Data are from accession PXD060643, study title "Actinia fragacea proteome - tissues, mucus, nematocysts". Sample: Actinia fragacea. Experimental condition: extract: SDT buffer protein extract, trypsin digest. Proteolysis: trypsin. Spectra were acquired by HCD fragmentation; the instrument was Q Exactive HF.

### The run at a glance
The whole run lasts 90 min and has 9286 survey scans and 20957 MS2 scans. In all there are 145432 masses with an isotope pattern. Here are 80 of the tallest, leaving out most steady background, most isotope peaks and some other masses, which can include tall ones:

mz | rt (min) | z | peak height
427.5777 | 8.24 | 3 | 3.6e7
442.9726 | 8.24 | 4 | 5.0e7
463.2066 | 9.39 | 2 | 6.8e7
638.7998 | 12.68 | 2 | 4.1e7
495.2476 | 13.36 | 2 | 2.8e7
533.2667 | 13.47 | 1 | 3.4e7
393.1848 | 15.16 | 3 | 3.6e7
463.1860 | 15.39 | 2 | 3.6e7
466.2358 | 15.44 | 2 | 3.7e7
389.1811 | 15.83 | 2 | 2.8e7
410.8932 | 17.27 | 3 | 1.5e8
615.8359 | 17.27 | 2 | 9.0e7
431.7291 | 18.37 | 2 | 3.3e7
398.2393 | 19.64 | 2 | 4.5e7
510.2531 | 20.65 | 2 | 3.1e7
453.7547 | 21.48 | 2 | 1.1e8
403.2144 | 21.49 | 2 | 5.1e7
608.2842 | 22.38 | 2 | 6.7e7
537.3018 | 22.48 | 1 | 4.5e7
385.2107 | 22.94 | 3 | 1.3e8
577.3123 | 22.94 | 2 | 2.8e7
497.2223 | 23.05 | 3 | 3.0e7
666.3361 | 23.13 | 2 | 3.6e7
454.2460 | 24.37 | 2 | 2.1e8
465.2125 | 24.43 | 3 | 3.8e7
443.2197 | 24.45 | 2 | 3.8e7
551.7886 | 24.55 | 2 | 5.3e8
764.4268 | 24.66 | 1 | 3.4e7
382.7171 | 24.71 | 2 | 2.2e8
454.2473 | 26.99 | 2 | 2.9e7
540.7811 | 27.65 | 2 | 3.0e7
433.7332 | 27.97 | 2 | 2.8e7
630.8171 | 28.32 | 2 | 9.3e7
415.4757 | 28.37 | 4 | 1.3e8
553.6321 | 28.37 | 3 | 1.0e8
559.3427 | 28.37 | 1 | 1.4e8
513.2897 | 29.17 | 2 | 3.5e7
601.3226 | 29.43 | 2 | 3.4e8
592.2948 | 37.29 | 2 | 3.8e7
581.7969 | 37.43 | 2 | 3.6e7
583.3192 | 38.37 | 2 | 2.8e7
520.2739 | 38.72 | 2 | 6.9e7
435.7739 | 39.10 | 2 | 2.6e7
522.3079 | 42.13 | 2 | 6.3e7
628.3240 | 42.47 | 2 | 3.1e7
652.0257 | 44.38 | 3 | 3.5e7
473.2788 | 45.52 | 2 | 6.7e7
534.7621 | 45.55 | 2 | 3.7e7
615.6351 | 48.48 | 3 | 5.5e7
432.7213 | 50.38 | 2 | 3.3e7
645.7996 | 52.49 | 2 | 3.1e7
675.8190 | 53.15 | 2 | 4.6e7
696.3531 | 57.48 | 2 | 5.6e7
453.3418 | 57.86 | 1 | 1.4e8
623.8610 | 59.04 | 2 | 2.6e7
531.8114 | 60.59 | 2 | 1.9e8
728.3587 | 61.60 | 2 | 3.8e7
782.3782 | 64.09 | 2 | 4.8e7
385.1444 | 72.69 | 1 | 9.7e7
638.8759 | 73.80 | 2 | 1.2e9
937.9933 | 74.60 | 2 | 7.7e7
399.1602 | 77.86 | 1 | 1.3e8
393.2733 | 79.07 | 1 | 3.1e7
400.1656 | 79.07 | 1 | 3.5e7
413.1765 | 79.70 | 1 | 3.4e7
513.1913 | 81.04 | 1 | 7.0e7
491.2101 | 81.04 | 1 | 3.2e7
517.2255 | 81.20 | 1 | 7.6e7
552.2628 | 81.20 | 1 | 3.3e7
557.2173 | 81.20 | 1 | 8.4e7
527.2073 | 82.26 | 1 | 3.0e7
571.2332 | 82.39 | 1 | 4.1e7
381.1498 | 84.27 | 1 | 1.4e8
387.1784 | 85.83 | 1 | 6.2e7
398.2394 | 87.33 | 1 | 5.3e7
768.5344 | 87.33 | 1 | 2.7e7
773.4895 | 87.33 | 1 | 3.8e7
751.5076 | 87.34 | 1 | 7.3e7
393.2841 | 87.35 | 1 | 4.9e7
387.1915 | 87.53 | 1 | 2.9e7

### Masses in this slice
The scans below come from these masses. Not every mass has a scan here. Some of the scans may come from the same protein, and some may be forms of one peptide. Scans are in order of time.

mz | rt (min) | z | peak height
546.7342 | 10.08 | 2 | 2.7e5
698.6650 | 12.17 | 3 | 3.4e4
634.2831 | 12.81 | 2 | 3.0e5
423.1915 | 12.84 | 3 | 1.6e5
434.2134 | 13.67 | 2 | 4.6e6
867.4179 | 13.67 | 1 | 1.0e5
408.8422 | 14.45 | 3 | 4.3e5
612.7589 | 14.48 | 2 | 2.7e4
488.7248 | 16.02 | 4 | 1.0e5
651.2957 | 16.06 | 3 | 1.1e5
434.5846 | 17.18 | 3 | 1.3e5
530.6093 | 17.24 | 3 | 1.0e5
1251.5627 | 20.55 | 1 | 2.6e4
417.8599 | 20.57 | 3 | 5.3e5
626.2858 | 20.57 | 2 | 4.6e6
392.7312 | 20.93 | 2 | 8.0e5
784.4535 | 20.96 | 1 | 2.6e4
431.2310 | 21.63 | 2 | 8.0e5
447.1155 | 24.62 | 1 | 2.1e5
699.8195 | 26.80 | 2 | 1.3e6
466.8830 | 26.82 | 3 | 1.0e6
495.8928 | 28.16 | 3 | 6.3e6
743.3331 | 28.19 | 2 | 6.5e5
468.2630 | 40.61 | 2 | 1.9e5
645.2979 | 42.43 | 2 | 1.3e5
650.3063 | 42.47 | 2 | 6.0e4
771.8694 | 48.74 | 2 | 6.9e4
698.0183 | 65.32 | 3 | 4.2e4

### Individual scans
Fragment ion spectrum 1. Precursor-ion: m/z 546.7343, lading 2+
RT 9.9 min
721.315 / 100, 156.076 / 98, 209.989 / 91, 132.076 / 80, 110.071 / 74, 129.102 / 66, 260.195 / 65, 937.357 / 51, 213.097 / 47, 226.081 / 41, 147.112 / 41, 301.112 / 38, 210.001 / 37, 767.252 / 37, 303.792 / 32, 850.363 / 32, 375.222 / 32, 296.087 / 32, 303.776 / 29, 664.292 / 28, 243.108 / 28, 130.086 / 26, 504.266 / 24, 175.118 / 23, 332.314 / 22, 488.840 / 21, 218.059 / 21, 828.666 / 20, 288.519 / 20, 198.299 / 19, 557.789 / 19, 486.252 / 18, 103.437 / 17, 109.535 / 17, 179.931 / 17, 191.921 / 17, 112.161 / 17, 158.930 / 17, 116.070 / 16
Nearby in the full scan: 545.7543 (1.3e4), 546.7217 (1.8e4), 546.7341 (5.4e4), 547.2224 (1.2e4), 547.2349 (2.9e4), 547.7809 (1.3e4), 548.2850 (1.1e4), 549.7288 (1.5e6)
Proposed peptide: NQEGC[+57.0215]EDLK
Confidence: very strong
Fragment assignments:
129.102: y1-18
130.086: y1-17
147.112: y1
226.081: b2-17
243.108: b2
260.195: y2
375.222: y3
486.252: y4-18
504.266: y4
664.292: y5
721.315: y6
850.363: y7

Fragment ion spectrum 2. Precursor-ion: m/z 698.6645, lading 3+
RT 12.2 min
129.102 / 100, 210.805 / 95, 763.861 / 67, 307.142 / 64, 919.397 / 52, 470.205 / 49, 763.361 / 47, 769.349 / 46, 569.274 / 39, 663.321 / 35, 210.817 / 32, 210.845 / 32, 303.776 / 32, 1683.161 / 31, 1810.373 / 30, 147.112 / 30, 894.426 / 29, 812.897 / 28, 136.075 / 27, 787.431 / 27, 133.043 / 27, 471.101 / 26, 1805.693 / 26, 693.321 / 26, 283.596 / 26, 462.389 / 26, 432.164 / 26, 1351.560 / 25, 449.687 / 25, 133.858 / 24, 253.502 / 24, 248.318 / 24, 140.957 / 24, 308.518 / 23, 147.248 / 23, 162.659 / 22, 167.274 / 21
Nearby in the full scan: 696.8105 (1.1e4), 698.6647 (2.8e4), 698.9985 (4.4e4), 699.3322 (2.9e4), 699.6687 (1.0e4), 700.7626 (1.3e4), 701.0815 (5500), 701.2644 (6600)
Proposed peptide: KKLDSTNANSHEGE[+14.0157]VYC[+57.0215]K
Confidence: weak
Fragment assignments:
129.102: b2^2
133.043: imm C(cam)
136.075: imm Y
147.112: y1
307.142: y2
470.205: y3
569.274: y4
663.321: b12^2
763.361: b14^2
763.861: b14^2 isotope
769.349: y6
787.431: b7
812.897: b15^2
894.426: b16^2
919.397: y16^2

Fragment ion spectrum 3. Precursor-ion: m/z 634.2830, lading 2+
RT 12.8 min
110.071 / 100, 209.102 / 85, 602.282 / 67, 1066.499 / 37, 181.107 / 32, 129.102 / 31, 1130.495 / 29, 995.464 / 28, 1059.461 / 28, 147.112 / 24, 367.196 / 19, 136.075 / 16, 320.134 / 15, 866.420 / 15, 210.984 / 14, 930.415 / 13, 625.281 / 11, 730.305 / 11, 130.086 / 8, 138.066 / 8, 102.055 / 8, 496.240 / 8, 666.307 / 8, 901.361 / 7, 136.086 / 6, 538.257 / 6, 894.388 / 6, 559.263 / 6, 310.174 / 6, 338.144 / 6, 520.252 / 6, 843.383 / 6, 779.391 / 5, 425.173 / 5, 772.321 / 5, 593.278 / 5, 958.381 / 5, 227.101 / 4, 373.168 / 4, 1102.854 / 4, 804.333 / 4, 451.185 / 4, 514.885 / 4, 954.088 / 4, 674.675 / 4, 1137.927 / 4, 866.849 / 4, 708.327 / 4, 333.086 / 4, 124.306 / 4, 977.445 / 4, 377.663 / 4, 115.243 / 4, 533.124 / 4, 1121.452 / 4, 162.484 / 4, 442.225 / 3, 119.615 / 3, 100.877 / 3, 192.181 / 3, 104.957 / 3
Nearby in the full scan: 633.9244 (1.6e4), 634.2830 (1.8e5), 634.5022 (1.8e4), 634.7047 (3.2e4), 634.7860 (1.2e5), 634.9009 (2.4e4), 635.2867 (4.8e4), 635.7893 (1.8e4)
Proposed peptide: HAESISM[+15.9949]EGYK
Confidence: very strong
Fragment assignments:
102.055: imm E
110.071: imm H
129.102: y1-18
130.086: y1-17
136.075: imm Y
147.112: y1
181.107: a2
209.102: b2
310.174: y2
320.134: b3-18
338.144: b3
367.196: y3
377.663: b7-18^2
425.173: b4
451.185: b8^2
496.240: y4
520.252: b5-18
538.257: b5
602.282: prec-64^2
625.281: prec-18^2
666.307: y6-64
708.327: b7-64
730.305: y6
772.321: b7
779.391: y7-64
843.383: y7
866.420: y8-64
894.388: b9-64
901.361: b8
930.415: y8
958.381: b9
995.464: y9-64
1059.461: y9
1066.499: y10-64
1121.452: b10
1130.495: y10

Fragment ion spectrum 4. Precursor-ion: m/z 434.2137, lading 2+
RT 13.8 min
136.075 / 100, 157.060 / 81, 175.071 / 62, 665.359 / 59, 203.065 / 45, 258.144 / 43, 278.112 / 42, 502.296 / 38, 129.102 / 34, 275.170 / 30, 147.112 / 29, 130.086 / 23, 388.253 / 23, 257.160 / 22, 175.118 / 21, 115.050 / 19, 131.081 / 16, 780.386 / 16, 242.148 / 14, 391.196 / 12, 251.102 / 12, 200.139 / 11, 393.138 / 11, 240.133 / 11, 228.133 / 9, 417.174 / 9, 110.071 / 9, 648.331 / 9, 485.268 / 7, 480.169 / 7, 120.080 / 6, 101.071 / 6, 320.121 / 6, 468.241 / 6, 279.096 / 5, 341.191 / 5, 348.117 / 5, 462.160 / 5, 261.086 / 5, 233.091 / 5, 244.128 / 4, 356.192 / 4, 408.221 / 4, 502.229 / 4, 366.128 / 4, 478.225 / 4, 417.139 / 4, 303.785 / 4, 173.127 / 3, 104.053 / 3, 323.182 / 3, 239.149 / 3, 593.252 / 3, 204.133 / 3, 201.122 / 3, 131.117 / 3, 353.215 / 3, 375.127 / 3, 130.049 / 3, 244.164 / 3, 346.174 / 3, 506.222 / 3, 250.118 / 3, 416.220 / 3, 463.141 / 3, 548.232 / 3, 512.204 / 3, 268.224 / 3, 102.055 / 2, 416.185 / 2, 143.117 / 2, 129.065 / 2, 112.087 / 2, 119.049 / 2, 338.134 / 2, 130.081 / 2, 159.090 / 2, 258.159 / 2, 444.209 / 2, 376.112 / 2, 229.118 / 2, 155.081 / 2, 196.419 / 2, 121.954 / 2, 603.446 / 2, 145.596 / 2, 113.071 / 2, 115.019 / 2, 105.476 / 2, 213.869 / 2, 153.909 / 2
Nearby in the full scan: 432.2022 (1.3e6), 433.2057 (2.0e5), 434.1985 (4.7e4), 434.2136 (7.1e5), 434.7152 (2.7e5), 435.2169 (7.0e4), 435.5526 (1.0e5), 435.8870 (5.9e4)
Proposed peptide: SDYNIQK
Confidence: very strong
Fragment assignments:
101.071: imm Q
129.102: y1-18
130.086: y1-17
136.075: imm Y
147.112: y1
175.071: a2
200.139: int NI-28
203.065: b2
228.133: int NI
242.148: int IQ
250.118: int YN-28
251.102: int DY-28
257.160: y2-18
258.144: y2-17
275.170: y2
278.112: int YN
279.096: int DY
338.134: a3
348.117: b3-18
356.192: int NIQ
366.128: b3
388.253: y3
391.196: int YNI
393.138: int DYN
462.160: b4-18
463.141: b4-17
480.169: b4
485.268: y4-17
502.296: y4
506.222: int DYNI
593.252: b5
648.331: y5-17
665.359: y5
780.386: y6

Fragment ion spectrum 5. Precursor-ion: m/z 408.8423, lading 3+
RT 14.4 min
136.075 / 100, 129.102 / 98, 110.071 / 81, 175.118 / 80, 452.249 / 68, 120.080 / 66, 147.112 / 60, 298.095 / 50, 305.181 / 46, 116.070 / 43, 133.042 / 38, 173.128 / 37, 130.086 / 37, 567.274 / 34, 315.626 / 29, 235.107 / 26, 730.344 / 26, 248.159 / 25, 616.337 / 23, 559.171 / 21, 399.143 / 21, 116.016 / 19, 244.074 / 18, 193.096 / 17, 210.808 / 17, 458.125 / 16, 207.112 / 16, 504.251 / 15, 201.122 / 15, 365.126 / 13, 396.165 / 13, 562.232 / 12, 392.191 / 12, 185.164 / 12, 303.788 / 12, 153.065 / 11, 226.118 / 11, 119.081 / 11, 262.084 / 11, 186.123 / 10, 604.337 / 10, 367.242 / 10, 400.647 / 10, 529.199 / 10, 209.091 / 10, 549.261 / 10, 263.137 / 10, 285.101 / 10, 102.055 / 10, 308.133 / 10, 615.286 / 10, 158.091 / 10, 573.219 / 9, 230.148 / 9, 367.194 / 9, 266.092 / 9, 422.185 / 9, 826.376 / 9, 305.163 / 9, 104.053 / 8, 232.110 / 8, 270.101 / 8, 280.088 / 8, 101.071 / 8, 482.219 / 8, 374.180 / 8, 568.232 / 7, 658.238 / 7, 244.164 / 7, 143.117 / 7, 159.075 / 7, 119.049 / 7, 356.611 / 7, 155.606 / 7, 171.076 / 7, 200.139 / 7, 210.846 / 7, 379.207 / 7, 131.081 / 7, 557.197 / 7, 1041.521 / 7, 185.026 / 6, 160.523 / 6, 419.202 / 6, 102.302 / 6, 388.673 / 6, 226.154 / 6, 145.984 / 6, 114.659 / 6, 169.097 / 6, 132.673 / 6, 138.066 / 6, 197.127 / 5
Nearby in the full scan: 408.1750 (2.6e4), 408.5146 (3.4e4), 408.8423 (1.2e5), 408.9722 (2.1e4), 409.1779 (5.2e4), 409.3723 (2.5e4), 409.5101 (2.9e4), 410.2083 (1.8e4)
Proposed peptide: TC[+57.0215]HC[+57.0215]VN[+0.9840]FGTK
Confidence: very strong
Fragment assignments:
110.071: imm H
116.070: y2-17^2
120.080: imm F
129.102: y1-18
130.086: y1-17
133.042: imm C(cam)
147.112: y1
230.148: y2-18
244.074: b2-18
248.159: y2
262.084: b2
280.088: b4^2
305.181: y3
399.143: b3
452.249: y4
458.125: int C[+57.0215]HC[+57.0215]
482.219: y8^2
549.261: y5-18
557.197: int C[+57.0215]HC[+57.0215]V
559.171: b4
562.232: y9^2
567.274: y5
658.238: b5
826.376: y7

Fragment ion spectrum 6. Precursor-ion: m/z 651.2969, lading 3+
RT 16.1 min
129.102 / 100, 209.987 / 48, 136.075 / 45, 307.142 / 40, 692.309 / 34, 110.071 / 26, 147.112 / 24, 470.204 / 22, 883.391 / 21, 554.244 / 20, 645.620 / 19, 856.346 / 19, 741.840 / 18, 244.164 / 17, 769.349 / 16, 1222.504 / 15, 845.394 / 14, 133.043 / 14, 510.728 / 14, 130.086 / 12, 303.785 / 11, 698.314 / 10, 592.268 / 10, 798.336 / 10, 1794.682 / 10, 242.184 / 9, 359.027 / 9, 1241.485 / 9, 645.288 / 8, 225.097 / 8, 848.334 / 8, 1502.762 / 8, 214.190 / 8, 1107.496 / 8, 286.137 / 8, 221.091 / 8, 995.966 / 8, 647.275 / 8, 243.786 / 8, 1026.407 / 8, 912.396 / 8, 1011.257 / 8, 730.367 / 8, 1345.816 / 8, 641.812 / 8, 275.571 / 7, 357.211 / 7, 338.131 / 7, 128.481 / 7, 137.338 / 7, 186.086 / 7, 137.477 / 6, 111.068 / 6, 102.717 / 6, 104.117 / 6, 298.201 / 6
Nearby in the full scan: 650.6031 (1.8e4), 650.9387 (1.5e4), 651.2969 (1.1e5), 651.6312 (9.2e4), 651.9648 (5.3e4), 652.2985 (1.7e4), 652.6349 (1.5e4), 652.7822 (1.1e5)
Proposed peptide: KLDSTNANSHEGEVYC[+57.0215]K
Confidence: very strong
Fragment assignments:
110.071: imm H
129.102: y1-18
130.086: y1-17
133.043: imm C(cam)
136.075: imm Y
147.112: y1
186.086: int NA
214.190: a2
225.097: int SH
242.184: b2
286.137: int GEV
307.142: y2
357.211: b3
470.204: y3
645.288: prec-18^3
645.620: prec-17^3
647.275: y11^2
692.309: b13^2
698.314: y5
730.367: b7
741.840: b14^2
798.336: y14^2
912.396: y16^2
1222.504: y10

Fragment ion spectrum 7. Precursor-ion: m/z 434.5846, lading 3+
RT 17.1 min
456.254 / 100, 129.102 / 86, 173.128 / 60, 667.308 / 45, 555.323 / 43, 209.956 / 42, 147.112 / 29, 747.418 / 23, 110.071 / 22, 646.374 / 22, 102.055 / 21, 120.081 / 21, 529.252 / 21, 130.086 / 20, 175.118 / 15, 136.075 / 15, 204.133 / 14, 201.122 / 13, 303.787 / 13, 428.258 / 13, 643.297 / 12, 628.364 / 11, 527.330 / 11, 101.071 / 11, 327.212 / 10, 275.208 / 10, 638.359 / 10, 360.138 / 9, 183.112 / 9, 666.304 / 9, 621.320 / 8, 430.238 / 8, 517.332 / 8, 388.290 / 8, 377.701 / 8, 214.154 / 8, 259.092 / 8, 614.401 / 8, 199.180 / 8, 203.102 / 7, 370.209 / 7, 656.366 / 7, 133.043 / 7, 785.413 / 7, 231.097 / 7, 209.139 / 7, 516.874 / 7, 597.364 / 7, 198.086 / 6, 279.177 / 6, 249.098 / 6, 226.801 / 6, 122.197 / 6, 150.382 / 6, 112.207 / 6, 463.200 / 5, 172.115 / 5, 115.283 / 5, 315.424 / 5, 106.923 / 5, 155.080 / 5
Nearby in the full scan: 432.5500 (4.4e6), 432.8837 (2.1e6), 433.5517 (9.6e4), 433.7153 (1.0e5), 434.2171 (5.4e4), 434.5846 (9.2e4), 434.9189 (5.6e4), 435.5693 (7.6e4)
Proposed peptide: RLGEVTEELKK
Confidence: very strong
Fragment assignments:
102.055: imm E
129.102: y1-18
130.086: y1-17
147.112: y1
275.208: y2
327.212: b3
360.138: int TEE
388.290: y3
428.258: a4
456.254: b4
517.332: y4
527.330: a5
555.323: b5
628.364: y5-18
638.359: b6-18
646.374: y5
656.366: b6
747.418: y6
785.413: b7

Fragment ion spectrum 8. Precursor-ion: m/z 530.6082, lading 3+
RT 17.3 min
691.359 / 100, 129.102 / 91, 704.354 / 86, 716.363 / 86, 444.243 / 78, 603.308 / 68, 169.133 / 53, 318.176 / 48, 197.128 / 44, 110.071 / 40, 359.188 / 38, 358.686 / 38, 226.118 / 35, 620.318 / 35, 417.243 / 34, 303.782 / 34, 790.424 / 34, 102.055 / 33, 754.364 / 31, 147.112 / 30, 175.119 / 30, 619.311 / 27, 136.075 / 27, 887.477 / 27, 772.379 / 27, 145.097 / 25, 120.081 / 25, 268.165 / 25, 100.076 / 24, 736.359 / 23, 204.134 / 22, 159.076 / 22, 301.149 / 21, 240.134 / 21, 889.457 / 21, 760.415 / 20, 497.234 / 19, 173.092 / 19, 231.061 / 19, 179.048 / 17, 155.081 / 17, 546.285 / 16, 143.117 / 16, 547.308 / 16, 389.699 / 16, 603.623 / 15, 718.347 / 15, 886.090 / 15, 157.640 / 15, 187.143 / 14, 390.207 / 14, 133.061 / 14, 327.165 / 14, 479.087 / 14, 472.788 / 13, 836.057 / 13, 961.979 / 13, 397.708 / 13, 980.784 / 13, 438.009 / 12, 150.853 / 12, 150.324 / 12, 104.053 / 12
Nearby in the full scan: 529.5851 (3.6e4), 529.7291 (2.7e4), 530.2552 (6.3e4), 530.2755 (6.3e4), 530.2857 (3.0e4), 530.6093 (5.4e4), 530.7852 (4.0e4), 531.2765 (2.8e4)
Proposed peptide: EKPQTSTITGEVNGK via the M+1 peak
Confidence: very strong
Fragment assignments:
102.055: a1
129.102: y1-18
147.112: y1
204.134: y2
240.134: b2-18
301.149: y3-17
318.176: y3
327.165: b6-18^2
417.243: y4
546.285: y5
603.308: y6
704.354: y7
754.364: b7-18
772.379: b7

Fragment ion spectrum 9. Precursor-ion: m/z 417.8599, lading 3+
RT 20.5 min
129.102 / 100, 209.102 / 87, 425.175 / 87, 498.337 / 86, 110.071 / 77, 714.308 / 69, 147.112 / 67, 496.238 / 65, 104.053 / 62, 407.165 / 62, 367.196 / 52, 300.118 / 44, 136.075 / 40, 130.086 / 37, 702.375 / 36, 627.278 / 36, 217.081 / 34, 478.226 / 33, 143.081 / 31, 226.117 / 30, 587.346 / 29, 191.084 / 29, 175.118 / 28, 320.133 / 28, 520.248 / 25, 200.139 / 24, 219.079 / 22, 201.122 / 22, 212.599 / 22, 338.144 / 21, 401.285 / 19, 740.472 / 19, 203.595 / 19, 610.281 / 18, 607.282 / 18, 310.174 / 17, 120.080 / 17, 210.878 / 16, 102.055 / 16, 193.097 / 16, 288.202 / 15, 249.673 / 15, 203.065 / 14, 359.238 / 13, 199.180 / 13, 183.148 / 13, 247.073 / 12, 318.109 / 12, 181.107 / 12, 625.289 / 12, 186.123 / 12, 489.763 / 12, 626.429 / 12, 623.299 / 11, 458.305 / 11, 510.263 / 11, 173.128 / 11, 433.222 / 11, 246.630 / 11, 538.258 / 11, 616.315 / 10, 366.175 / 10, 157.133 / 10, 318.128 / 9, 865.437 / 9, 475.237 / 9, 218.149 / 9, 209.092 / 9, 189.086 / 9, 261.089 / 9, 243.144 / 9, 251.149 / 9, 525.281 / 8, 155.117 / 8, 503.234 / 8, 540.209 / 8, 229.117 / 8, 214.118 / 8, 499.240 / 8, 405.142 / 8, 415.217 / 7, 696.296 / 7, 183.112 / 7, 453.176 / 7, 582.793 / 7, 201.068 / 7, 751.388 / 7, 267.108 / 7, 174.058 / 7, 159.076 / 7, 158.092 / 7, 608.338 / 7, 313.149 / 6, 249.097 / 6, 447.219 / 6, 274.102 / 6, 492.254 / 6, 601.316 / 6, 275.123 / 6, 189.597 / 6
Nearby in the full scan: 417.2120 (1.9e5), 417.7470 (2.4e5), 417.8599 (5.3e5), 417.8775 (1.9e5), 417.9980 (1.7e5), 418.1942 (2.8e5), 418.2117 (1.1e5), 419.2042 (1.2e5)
Compared with scan 3, the neutral mass is about 15.99 Da lighter. Recurring here: scan 3's b2, b3, b4, b5, y1, y2, y3 and y4. Shifted by that mass: scan 3's y6 to 714.308.
Proposed peptide: HAESISMEGYK
Confidence: very strong
Fragment assignments:
102.055: imm E
104.053: imm M
110.071: imm H
129.102: y1-18
130.086: y1-17
136.075: imm Y
147.112: y1
173.128: int SI-28
181.107: a2
183.112: int SI-18
189.086: int ES-28
191.084: int SM-28
201.068: int SM-18
201.122: int SI
209.102: b2
217.081: int ES
219.079: int SM
261.089: int ME
310.174: y2
313.149: b6^2
318.109: int MEG
320.133: b3-18
338.144: b3
367.196: y3
405.142: int SMEG
407.165: b4-18
425.175: b4
478.226: y4-18
496.238: y4
510.263: a5
520.248: b5-18
538.258: b5
607.282: b6-18
625.289: b6
627.278: y5
696.296: y6-18
714.308: y6

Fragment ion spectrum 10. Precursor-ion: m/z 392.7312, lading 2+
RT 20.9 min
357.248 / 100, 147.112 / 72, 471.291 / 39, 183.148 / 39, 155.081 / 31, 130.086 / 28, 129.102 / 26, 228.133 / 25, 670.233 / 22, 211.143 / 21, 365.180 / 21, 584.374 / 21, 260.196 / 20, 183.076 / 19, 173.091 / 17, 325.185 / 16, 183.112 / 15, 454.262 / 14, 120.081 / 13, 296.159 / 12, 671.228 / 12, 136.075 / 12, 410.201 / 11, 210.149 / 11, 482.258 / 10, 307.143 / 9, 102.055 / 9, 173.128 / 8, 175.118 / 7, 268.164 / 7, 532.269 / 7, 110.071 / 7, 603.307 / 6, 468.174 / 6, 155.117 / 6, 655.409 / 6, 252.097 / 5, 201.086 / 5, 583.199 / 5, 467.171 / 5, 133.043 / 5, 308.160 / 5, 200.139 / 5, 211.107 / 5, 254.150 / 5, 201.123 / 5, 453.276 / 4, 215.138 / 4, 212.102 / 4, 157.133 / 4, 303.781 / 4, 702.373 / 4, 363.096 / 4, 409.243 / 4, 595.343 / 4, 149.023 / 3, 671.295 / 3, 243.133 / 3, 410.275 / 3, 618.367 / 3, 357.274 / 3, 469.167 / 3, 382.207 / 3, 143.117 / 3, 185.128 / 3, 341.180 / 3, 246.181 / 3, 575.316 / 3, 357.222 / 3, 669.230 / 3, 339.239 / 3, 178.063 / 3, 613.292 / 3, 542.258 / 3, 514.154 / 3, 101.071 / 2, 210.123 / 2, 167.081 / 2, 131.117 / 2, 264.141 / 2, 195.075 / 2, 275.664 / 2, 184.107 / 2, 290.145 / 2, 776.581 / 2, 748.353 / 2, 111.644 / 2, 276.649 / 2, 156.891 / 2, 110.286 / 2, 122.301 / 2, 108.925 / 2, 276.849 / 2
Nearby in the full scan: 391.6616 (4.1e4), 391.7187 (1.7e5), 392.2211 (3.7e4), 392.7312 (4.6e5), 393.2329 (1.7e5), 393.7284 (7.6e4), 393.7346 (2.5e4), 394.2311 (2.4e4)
Proposed peptide: EALNPIK
Confidence: very strong
Fragment assignments:
102.055: a1
129.102: y1-18
130.086: y1-17
147.112: y1
157.133: int AL-28
173.091: a2
183.076: b2-18
183.148: int PI-28
184.107: int NP-28
185.128: int AL
200.139: int LN-28
201.086: b2
211.143: int PI
212.102: int NP
228.133: int LN
260.196: y2
296.159: b3-18
325.185: int LNP
339.239: y3-18
357.248: y3
410.201: b4-18
454.262: y4-17
471.291: y4
584.374: y5
655.409: y6

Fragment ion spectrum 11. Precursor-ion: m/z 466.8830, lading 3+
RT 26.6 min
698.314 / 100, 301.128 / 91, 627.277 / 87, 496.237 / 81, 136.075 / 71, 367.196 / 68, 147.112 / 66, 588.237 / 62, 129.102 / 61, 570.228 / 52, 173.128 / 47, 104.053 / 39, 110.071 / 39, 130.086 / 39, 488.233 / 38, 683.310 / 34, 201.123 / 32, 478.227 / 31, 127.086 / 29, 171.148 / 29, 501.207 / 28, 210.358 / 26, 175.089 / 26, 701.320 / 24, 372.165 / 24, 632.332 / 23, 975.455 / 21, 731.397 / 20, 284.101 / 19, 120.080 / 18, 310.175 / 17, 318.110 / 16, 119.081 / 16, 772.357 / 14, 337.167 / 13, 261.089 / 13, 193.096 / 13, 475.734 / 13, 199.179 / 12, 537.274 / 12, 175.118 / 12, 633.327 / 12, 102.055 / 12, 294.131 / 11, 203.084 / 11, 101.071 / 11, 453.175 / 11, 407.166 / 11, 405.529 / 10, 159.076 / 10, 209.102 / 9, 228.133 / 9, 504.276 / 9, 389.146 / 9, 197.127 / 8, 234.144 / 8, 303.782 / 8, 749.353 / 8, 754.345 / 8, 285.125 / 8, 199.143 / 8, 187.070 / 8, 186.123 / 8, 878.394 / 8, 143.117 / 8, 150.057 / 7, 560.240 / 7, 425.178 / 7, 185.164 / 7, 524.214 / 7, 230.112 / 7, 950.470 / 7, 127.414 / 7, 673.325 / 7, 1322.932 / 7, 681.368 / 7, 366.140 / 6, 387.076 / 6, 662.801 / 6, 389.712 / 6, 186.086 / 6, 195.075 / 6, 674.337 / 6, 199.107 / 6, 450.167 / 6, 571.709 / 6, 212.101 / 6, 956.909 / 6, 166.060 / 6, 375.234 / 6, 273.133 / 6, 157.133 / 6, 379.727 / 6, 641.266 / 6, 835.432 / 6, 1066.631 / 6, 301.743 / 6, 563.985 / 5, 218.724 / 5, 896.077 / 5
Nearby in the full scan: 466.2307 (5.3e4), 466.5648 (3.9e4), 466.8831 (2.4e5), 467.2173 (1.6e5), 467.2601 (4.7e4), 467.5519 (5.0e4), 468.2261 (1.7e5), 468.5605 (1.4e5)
Proposed peptide: YHAESIAMEGYK
Confidence: very strong
Fragment assignments:
102.055: imm E
104.053: imm M
110.071: imm H
129.102: y1-18
130.086: y1-17
136.075: imm Y
147.112: y1
159.076: int EG-28
173.128: int SI-28
175.089: int AM-28
187.070: int EG
201.123: int SI
203.084: int AM
209.102: int HA
261.089: int ME
273.133: a2
301.128: b2
310.175: y2
318.110: int MEG
367.196: y3
372.165: b3
389.146: int AMEG
425.178: int HAES
478.227: y4-18
496.237: y4
501.207: b4
560.240: a5
570.228: b5-18
588.237: b5
627.277: y5
673.325: a6
683.310: b6-18
698.314: y6
701.320: b6
754.345: b7-18
772.357: b7

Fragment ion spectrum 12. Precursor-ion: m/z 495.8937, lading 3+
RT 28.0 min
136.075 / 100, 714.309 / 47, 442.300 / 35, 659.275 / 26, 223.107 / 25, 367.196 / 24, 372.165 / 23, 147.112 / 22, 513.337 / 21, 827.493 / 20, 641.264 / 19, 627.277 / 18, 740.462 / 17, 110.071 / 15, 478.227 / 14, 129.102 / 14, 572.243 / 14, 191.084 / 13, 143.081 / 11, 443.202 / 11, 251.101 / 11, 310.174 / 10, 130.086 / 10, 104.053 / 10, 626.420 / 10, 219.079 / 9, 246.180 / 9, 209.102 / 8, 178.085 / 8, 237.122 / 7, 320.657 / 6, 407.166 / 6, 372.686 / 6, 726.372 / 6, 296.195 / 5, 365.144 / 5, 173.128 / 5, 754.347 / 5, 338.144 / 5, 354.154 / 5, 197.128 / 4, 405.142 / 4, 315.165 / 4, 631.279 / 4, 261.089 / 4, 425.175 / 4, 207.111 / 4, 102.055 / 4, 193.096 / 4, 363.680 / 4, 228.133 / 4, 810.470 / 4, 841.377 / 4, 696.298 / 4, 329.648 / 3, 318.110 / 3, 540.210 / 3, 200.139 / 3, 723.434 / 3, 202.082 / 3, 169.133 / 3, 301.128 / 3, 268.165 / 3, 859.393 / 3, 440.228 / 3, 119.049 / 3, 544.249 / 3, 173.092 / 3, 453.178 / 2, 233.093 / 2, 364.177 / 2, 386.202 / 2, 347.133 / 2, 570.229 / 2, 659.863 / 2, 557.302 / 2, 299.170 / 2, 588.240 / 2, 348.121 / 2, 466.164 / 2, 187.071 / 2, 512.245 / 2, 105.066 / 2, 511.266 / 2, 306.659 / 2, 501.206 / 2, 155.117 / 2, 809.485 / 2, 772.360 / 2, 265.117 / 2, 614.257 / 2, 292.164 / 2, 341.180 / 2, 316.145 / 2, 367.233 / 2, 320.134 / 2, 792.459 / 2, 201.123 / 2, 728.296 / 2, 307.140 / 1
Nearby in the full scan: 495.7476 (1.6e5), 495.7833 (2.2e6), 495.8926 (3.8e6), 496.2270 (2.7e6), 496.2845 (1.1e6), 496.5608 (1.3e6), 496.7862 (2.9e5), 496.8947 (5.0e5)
Relative to scan 9, this peptide measures about 234.10 Da heavier. Recurring here: scan 9's y1, y2, y3, y5 and y6. Shifted by that mass: scan 9's b2 to 443.202 (b4 here), b3 to 572.243 (b5 here), b4 to 659.275 (b6 here), b5 to 772.360 (b7 here), b6 to 859.393 (b8 here).
Proposed peptide: AYHAESISMEGYK
Confidence: very strong
Fragment assignments:
102.055: imm E
104.053: imm M
110.071: imm H
129.102: y1-18
130.086: y1-17
136.075: imm Y
147.112: y1
173.128: int SI-28
187.071: int EG
191.084: int SM-28
201.123: int SI
207.111: a2
209.102: int HA
219.079: int SM
233.093: int ME-28
261.089: int ME
292.164: y2-18
301.128: int YH
310.174: y2
318.110: int MEG
320.134: int HAE-18
338.144: int HAE
348.121: int SME
354.154: b3-18
367.196: y3
372.165: b3
405.142: int SMEG
425.175: int HAES
443.202: b4
478.227: y4-18
501.206: int YHAE
544.249: a5
572.243: b5
627.277: y5
631.279: a6
641.264: b6-18
659.275: b6
696.298: y6-18
714.309: y6
754.347: b7-18
772.360: b7
841.377: b8-18
859.393: b8

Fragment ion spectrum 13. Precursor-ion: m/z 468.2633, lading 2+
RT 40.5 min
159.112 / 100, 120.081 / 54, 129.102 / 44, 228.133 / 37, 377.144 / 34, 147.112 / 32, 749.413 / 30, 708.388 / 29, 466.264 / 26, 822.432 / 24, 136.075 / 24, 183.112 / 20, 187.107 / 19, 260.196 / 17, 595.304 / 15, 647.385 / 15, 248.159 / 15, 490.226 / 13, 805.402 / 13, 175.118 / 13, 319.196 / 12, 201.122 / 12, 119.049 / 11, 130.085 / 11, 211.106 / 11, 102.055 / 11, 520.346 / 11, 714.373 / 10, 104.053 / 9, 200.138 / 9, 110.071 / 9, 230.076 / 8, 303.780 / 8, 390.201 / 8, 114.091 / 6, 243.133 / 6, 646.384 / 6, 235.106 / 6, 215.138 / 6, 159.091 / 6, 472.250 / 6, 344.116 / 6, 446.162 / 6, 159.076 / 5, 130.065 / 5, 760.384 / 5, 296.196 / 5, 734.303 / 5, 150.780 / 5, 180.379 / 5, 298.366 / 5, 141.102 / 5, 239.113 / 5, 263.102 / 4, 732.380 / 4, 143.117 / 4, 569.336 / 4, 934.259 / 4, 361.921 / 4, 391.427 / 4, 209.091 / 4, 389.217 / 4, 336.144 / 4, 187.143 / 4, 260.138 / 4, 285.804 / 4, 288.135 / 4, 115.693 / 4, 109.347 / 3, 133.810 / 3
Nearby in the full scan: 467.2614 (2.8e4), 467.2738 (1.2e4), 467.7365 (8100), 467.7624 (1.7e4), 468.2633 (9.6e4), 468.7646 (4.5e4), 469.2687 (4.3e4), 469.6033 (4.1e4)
Proposed peptide: LNLEFATK
Confidence: very strong
Fragment assignments:
102.055: imm E
120.081: imm F
129.102: y1-18
130.085: y1-17
147.112: y1
200.138: a2
211.106: b2-17
228.133: b2
248.159: y2
319.196: y3
390.201: int LEF
466.264: y4
595.304: y5
708.388: y6
805.402: y7-17
822.432: y7

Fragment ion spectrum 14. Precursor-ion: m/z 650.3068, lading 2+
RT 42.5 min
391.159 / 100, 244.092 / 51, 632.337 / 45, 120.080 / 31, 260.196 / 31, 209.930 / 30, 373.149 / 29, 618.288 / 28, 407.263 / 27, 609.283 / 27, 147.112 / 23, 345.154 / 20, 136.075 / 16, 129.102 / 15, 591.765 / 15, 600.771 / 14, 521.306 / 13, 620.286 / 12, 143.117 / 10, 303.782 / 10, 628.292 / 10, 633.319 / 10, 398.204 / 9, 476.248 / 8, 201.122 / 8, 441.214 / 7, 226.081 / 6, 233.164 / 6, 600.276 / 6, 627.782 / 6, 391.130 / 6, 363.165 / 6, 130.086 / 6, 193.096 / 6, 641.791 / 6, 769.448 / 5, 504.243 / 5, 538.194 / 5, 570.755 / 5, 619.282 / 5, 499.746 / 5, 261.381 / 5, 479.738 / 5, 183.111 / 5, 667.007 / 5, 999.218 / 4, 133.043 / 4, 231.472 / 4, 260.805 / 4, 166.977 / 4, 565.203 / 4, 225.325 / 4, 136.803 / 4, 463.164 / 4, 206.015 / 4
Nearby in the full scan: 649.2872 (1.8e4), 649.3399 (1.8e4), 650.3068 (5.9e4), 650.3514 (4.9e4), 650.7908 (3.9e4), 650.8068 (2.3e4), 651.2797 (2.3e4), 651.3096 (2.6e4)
Proposed peptide: no confident match

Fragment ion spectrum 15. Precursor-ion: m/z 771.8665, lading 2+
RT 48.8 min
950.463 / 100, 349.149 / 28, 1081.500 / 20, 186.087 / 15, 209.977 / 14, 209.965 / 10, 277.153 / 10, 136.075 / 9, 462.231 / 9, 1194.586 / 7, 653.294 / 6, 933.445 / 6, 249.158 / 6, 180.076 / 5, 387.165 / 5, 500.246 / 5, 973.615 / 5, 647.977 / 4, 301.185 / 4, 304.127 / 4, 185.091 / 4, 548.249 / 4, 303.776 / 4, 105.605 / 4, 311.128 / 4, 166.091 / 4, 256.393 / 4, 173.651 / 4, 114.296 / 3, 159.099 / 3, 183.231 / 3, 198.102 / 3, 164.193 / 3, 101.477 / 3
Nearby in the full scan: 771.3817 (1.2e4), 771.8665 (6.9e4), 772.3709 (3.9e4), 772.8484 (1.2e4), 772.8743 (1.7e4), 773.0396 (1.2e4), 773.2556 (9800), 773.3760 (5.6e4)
Proposed peptide: GQYLMPSIGYGSNR
Confidence: strong
Fragment assignments:
136.075: imm Y
185.091: int PS
186.087: b2
249.158: int YL-28
277.153: int YL
349.149: b3
462.231: b4
653.294: y6
933.445: y9-17
950.463: y9
1081.500: y10
1194.586: y11

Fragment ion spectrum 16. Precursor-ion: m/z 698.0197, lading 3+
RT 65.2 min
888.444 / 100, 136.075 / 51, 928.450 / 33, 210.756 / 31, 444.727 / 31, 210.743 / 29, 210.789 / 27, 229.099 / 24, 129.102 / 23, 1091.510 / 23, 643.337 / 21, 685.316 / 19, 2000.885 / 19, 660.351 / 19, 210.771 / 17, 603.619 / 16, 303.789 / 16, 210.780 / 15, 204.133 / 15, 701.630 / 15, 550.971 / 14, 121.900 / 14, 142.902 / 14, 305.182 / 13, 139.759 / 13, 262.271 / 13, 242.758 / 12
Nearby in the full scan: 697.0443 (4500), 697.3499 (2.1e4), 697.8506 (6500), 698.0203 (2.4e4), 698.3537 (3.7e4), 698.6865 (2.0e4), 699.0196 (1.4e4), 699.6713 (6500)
Proposed peptide: KQEGLSPMGYLPMLEVDGK
Confidence: strong
Fragment assignments:
129.102: y1-18
136.075: imm Y
204.133: y2
229.099: int PM
444.727: y8^2
643.337: b6
660.351: y6
685.316: int PMLEVD
888.444: y8
928.450: b9
1091.510: b10

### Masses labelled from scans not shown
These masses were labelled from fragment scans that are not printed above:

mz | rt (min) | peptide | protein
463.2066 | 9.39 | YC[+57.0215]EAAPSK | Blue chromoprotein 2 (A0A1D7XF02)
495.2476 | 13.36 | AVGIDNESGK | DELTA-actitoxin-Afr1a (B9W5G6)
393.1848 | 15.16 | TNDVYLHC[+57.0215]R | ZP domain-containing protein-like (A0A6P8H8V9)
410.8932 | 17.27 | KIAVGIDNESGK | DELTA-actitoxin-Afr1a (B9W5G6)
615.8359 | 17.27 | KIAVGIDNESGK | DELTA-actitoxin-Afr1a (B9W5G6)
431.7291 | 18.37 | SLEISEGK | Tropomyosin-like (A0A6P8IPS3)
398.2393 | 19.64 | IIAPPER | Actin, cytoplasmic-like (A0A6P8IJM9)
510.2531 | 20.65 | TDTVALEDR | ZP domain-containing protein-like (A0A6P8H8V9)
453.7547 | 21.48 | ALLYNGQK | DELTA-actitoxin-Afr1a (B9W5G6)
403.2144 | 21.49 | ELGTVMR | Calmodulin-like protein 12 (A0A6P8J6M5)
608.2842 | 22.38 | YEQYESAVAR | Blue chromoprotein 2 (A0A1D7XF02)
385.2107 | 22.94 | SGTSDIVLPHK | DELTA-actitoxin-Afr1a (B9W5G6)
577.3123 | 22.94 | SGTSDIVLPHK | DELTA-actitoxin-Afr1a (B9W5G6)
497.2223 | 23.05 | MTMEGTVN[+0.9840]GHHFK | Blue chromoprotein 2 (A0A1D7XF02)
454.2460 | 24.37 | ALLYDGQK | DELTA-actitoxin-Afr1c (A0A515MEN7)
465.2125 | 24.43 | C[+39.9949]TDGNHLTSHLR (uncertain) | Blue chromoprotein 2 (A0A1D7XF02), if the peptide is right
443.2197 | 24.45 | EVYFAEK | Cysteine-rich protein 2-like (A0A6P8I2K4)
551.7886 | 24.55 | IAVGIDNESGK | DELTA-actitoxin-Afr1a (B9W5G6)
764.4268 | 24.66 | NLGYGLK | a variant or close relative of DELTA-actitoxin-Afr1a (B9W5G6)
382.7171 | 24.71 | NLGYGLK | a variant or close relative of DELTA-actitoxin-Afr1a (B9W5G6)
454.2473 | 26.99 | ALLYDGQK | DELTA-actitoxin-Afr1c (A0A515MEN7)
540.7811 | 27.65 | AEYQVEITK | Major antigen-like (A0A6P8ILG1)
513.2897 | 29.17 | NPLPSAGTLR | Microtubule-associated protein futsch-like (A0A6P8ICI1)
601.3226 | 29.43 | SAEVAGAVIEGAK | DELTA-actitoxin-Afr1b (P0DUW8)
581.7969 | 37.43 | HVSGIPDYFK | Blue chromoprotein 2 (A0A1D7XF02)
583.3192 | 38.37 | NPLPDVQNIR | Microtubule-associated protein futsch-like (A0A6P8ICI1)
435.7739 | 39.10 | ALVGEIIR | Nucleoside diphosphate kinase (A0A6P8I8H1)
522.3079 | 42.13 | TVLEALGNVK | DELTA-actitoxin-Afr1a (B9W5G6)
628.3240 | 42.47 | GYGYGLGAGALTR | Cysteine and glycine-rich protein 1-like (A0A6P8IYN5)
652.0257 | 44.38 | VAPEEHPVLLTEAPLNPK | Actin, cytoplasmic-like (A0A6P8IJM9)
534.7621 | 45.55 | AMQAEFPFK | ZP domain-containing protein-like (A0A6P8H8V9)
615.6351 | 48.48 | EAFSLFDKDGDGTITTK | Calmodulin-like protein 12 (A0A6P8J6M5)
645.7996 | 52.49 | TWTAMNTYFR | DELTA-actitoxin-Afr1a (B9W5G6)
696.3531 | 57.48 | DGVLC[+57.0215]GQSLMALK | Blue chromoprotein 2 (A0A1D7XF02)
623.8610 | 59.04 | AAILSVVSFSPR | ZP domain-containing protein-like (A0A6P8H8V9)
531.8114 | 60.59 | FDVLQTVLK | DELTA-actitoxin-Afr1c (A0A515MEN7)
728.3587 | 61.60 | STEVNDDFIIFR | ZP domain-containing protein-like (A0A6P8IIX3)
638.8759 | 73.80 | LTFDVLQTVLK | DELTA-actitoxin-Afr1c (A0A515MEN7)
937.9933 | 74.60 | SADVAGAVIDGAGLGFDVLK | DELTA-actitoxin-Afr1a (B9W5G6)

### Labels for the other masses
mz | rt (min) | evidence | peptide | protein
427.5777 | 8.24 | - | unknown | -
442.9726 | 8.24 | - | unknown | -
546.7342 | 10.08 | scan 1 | NQEGC[+57.0215]EDLK | Ribosome-binding protein 1-like (A0A6P8IH09)
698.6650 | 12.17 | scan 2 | KKLDSTNANSHEGE[+14.0157]VYC[+57.0215]K (only a guess) | Cysteine and glycine-rich protein 1-like (A0A6P8IYN5), if the peptide is right
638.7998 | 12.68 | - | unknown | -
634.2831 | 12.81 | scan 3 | HAESISM[+15.9949]EGYK | Cysteine and glycine-rich protein 1-like (A0A6P8IYN5)
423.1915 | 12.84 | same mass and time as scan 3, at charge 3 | HAESISM[+15.9949]EGYK | Cysteine and glycine-rich protein 1-like (A0A6P8IYN5)
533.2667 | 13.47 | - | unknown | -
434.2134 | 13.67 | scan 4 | SDYNIQK | Ubiquitin-ribosomal protein eS31 fusion protein (A0A6P8IJS6)
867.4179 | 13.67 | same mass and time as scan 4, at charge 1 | SDYNIQK | Ubiquitin-ribosomal protein eS31 fusion protein (A0A6P8IJS6)
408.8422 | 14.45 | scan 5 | TC[+57.0215]HC[+57.0215]VN[+0.9840]FGTK | Cysteine and glycine-rich protein 1-like (A0A6P8IYN5)
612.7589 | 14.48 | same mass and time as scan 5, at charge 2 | TC[+57.0215]HC[+57.0215]VN[+0.9840]FGTK | Cysteine and glycine-rich protein 1-like (A0A6P8IYN5)
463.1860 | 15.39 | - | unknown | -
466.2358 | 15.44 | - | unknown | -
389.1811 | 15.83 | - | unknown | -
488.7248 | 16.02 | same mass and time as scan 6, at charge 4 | KLDSTNANSHEGEVYC[+57.0215]K | Cysteine and glycine-rich protein 1-like (A0A6P8IYN5)
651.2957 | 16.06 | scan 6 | KLDSTNANSHEGEVYC[+57.0215]K | Cysteine and glycine-rich protein 1-like (A0A6P8IYN5)
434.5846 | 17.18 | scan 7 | RLGEVTEELKK | Ribosome-binding protein 1-like (A0A6P8IH09)
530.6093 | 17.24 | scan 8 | EKPQTSTITGEVNGK via the M+1 peak | Ribosome-binding protein 1-like (A0A6P8IH09)
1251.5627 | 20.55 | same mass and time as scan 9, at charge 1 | HAESISMEGYK | Cysteine and glycine-rich protein 1-like (A0A6P8IYN5)
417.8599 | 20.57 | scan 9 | HAESISMEGYK | Cysteine and glycine-rich protein 1-like (A0A6P8IYN5)
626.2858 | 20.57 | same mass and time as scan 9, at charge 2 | HAESISMEGYK | Cysteine and glycine-rich protein 1-like (A0A6P8IYN5)
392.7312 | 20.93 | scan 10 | EALNPIK | Inorganic pyrophosphatase (A0A6P8HE66)
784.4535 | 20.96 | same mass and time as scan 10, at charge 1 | EALNPIK | Inorganic pyrophosphatase (A0A6P8HE66)
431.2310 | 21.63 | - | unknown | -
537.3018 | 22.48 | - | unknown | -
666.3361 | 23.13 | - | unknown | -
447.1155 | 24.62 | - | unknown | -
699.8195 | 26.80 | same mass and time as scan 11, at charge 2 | YHAESIAMEGYK | Cysteine and glycine-rich protein 1-like (A0A6P8IYN5)
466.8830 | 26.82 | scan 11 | YHAESIAMEGYK | Cysteine and glycine-rich protein 1-like (A0A6P8IYN5)
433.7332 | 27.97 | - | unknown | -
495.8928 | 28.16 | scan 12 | AYHAESISMEGYK | Cysteine and glycine-rich protein 1-like (A0A6P8IYN5)
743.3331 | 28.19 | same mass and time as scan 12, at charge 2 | AYHAESISMEGYK | Cysteine and glycine-rich protein 1-like (A0A6P8IYN5)
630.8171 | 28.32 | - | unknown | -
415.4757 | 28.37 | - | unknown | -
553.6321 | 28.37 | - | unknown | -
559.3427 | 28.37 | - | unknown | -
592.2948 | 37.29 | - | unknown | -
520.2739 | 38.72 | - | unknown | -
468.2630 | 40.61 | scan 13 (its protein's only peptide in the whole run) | LNLEFATK | Protein-glucosylgalactosylhydroxylysine glucosidase (A0A6P8HET2) (rests on one peptide)
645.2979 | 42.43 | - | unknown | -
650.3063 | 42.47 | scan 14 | unknown | -
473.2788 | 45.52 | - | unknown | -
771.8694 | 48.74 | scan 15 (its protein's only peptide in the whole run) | GQYLMPSIGYGSNR | 60S ribosomal protein L32 (A0A6P8HXZ4) (rests on one peptide)
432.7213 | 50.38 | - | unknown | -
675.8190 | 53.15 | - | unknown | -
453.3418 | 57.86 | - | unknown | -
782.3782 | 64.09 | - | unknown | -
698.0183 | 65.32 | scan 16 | KQEGLSPMGYLPMLEVDGK | Uncharacterized protein LOC116290139 (A0A6P8H980)
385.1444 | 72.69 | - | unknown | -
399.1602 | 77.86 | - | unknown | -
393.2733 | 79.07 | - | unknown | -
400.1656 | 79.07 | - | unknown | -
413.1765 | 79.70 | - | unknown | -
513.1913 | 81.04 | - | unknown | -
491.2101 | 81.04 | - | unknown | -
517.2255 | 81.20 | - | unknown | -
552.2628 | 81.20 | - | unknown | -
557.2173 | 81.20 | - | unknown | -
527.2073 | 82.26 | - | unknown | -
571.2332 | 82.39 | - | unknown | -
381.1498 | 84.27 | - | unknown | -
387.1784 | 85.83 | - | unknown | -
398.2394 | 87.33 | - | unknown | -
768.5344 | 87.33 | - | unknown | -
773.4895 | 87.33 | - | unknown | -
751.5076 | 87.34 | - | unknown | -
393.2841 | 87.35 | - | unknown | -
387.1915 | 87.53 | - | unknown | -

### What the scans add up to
- Scans 1, 7 and 8: 3 peptides of Ribosome-binding protein 1-like (LOC116301044, A0A6P8IH09, Actinia tenebrosa). These scans cover residues 210-224, 452-462 and 978-986 of its 1109 residues.
- Scans 3, 5, 6, 9, 11 and 12: 5 peptides of Cysteine and glycine-rich protein 1-like (LOC116306377, A0A6P8IYN5, Actinia tenebrosa). These scans cover residues 24-35, 66-75, 156-168 and 182-198 of its 223 residues. Scan 2 may belong here too.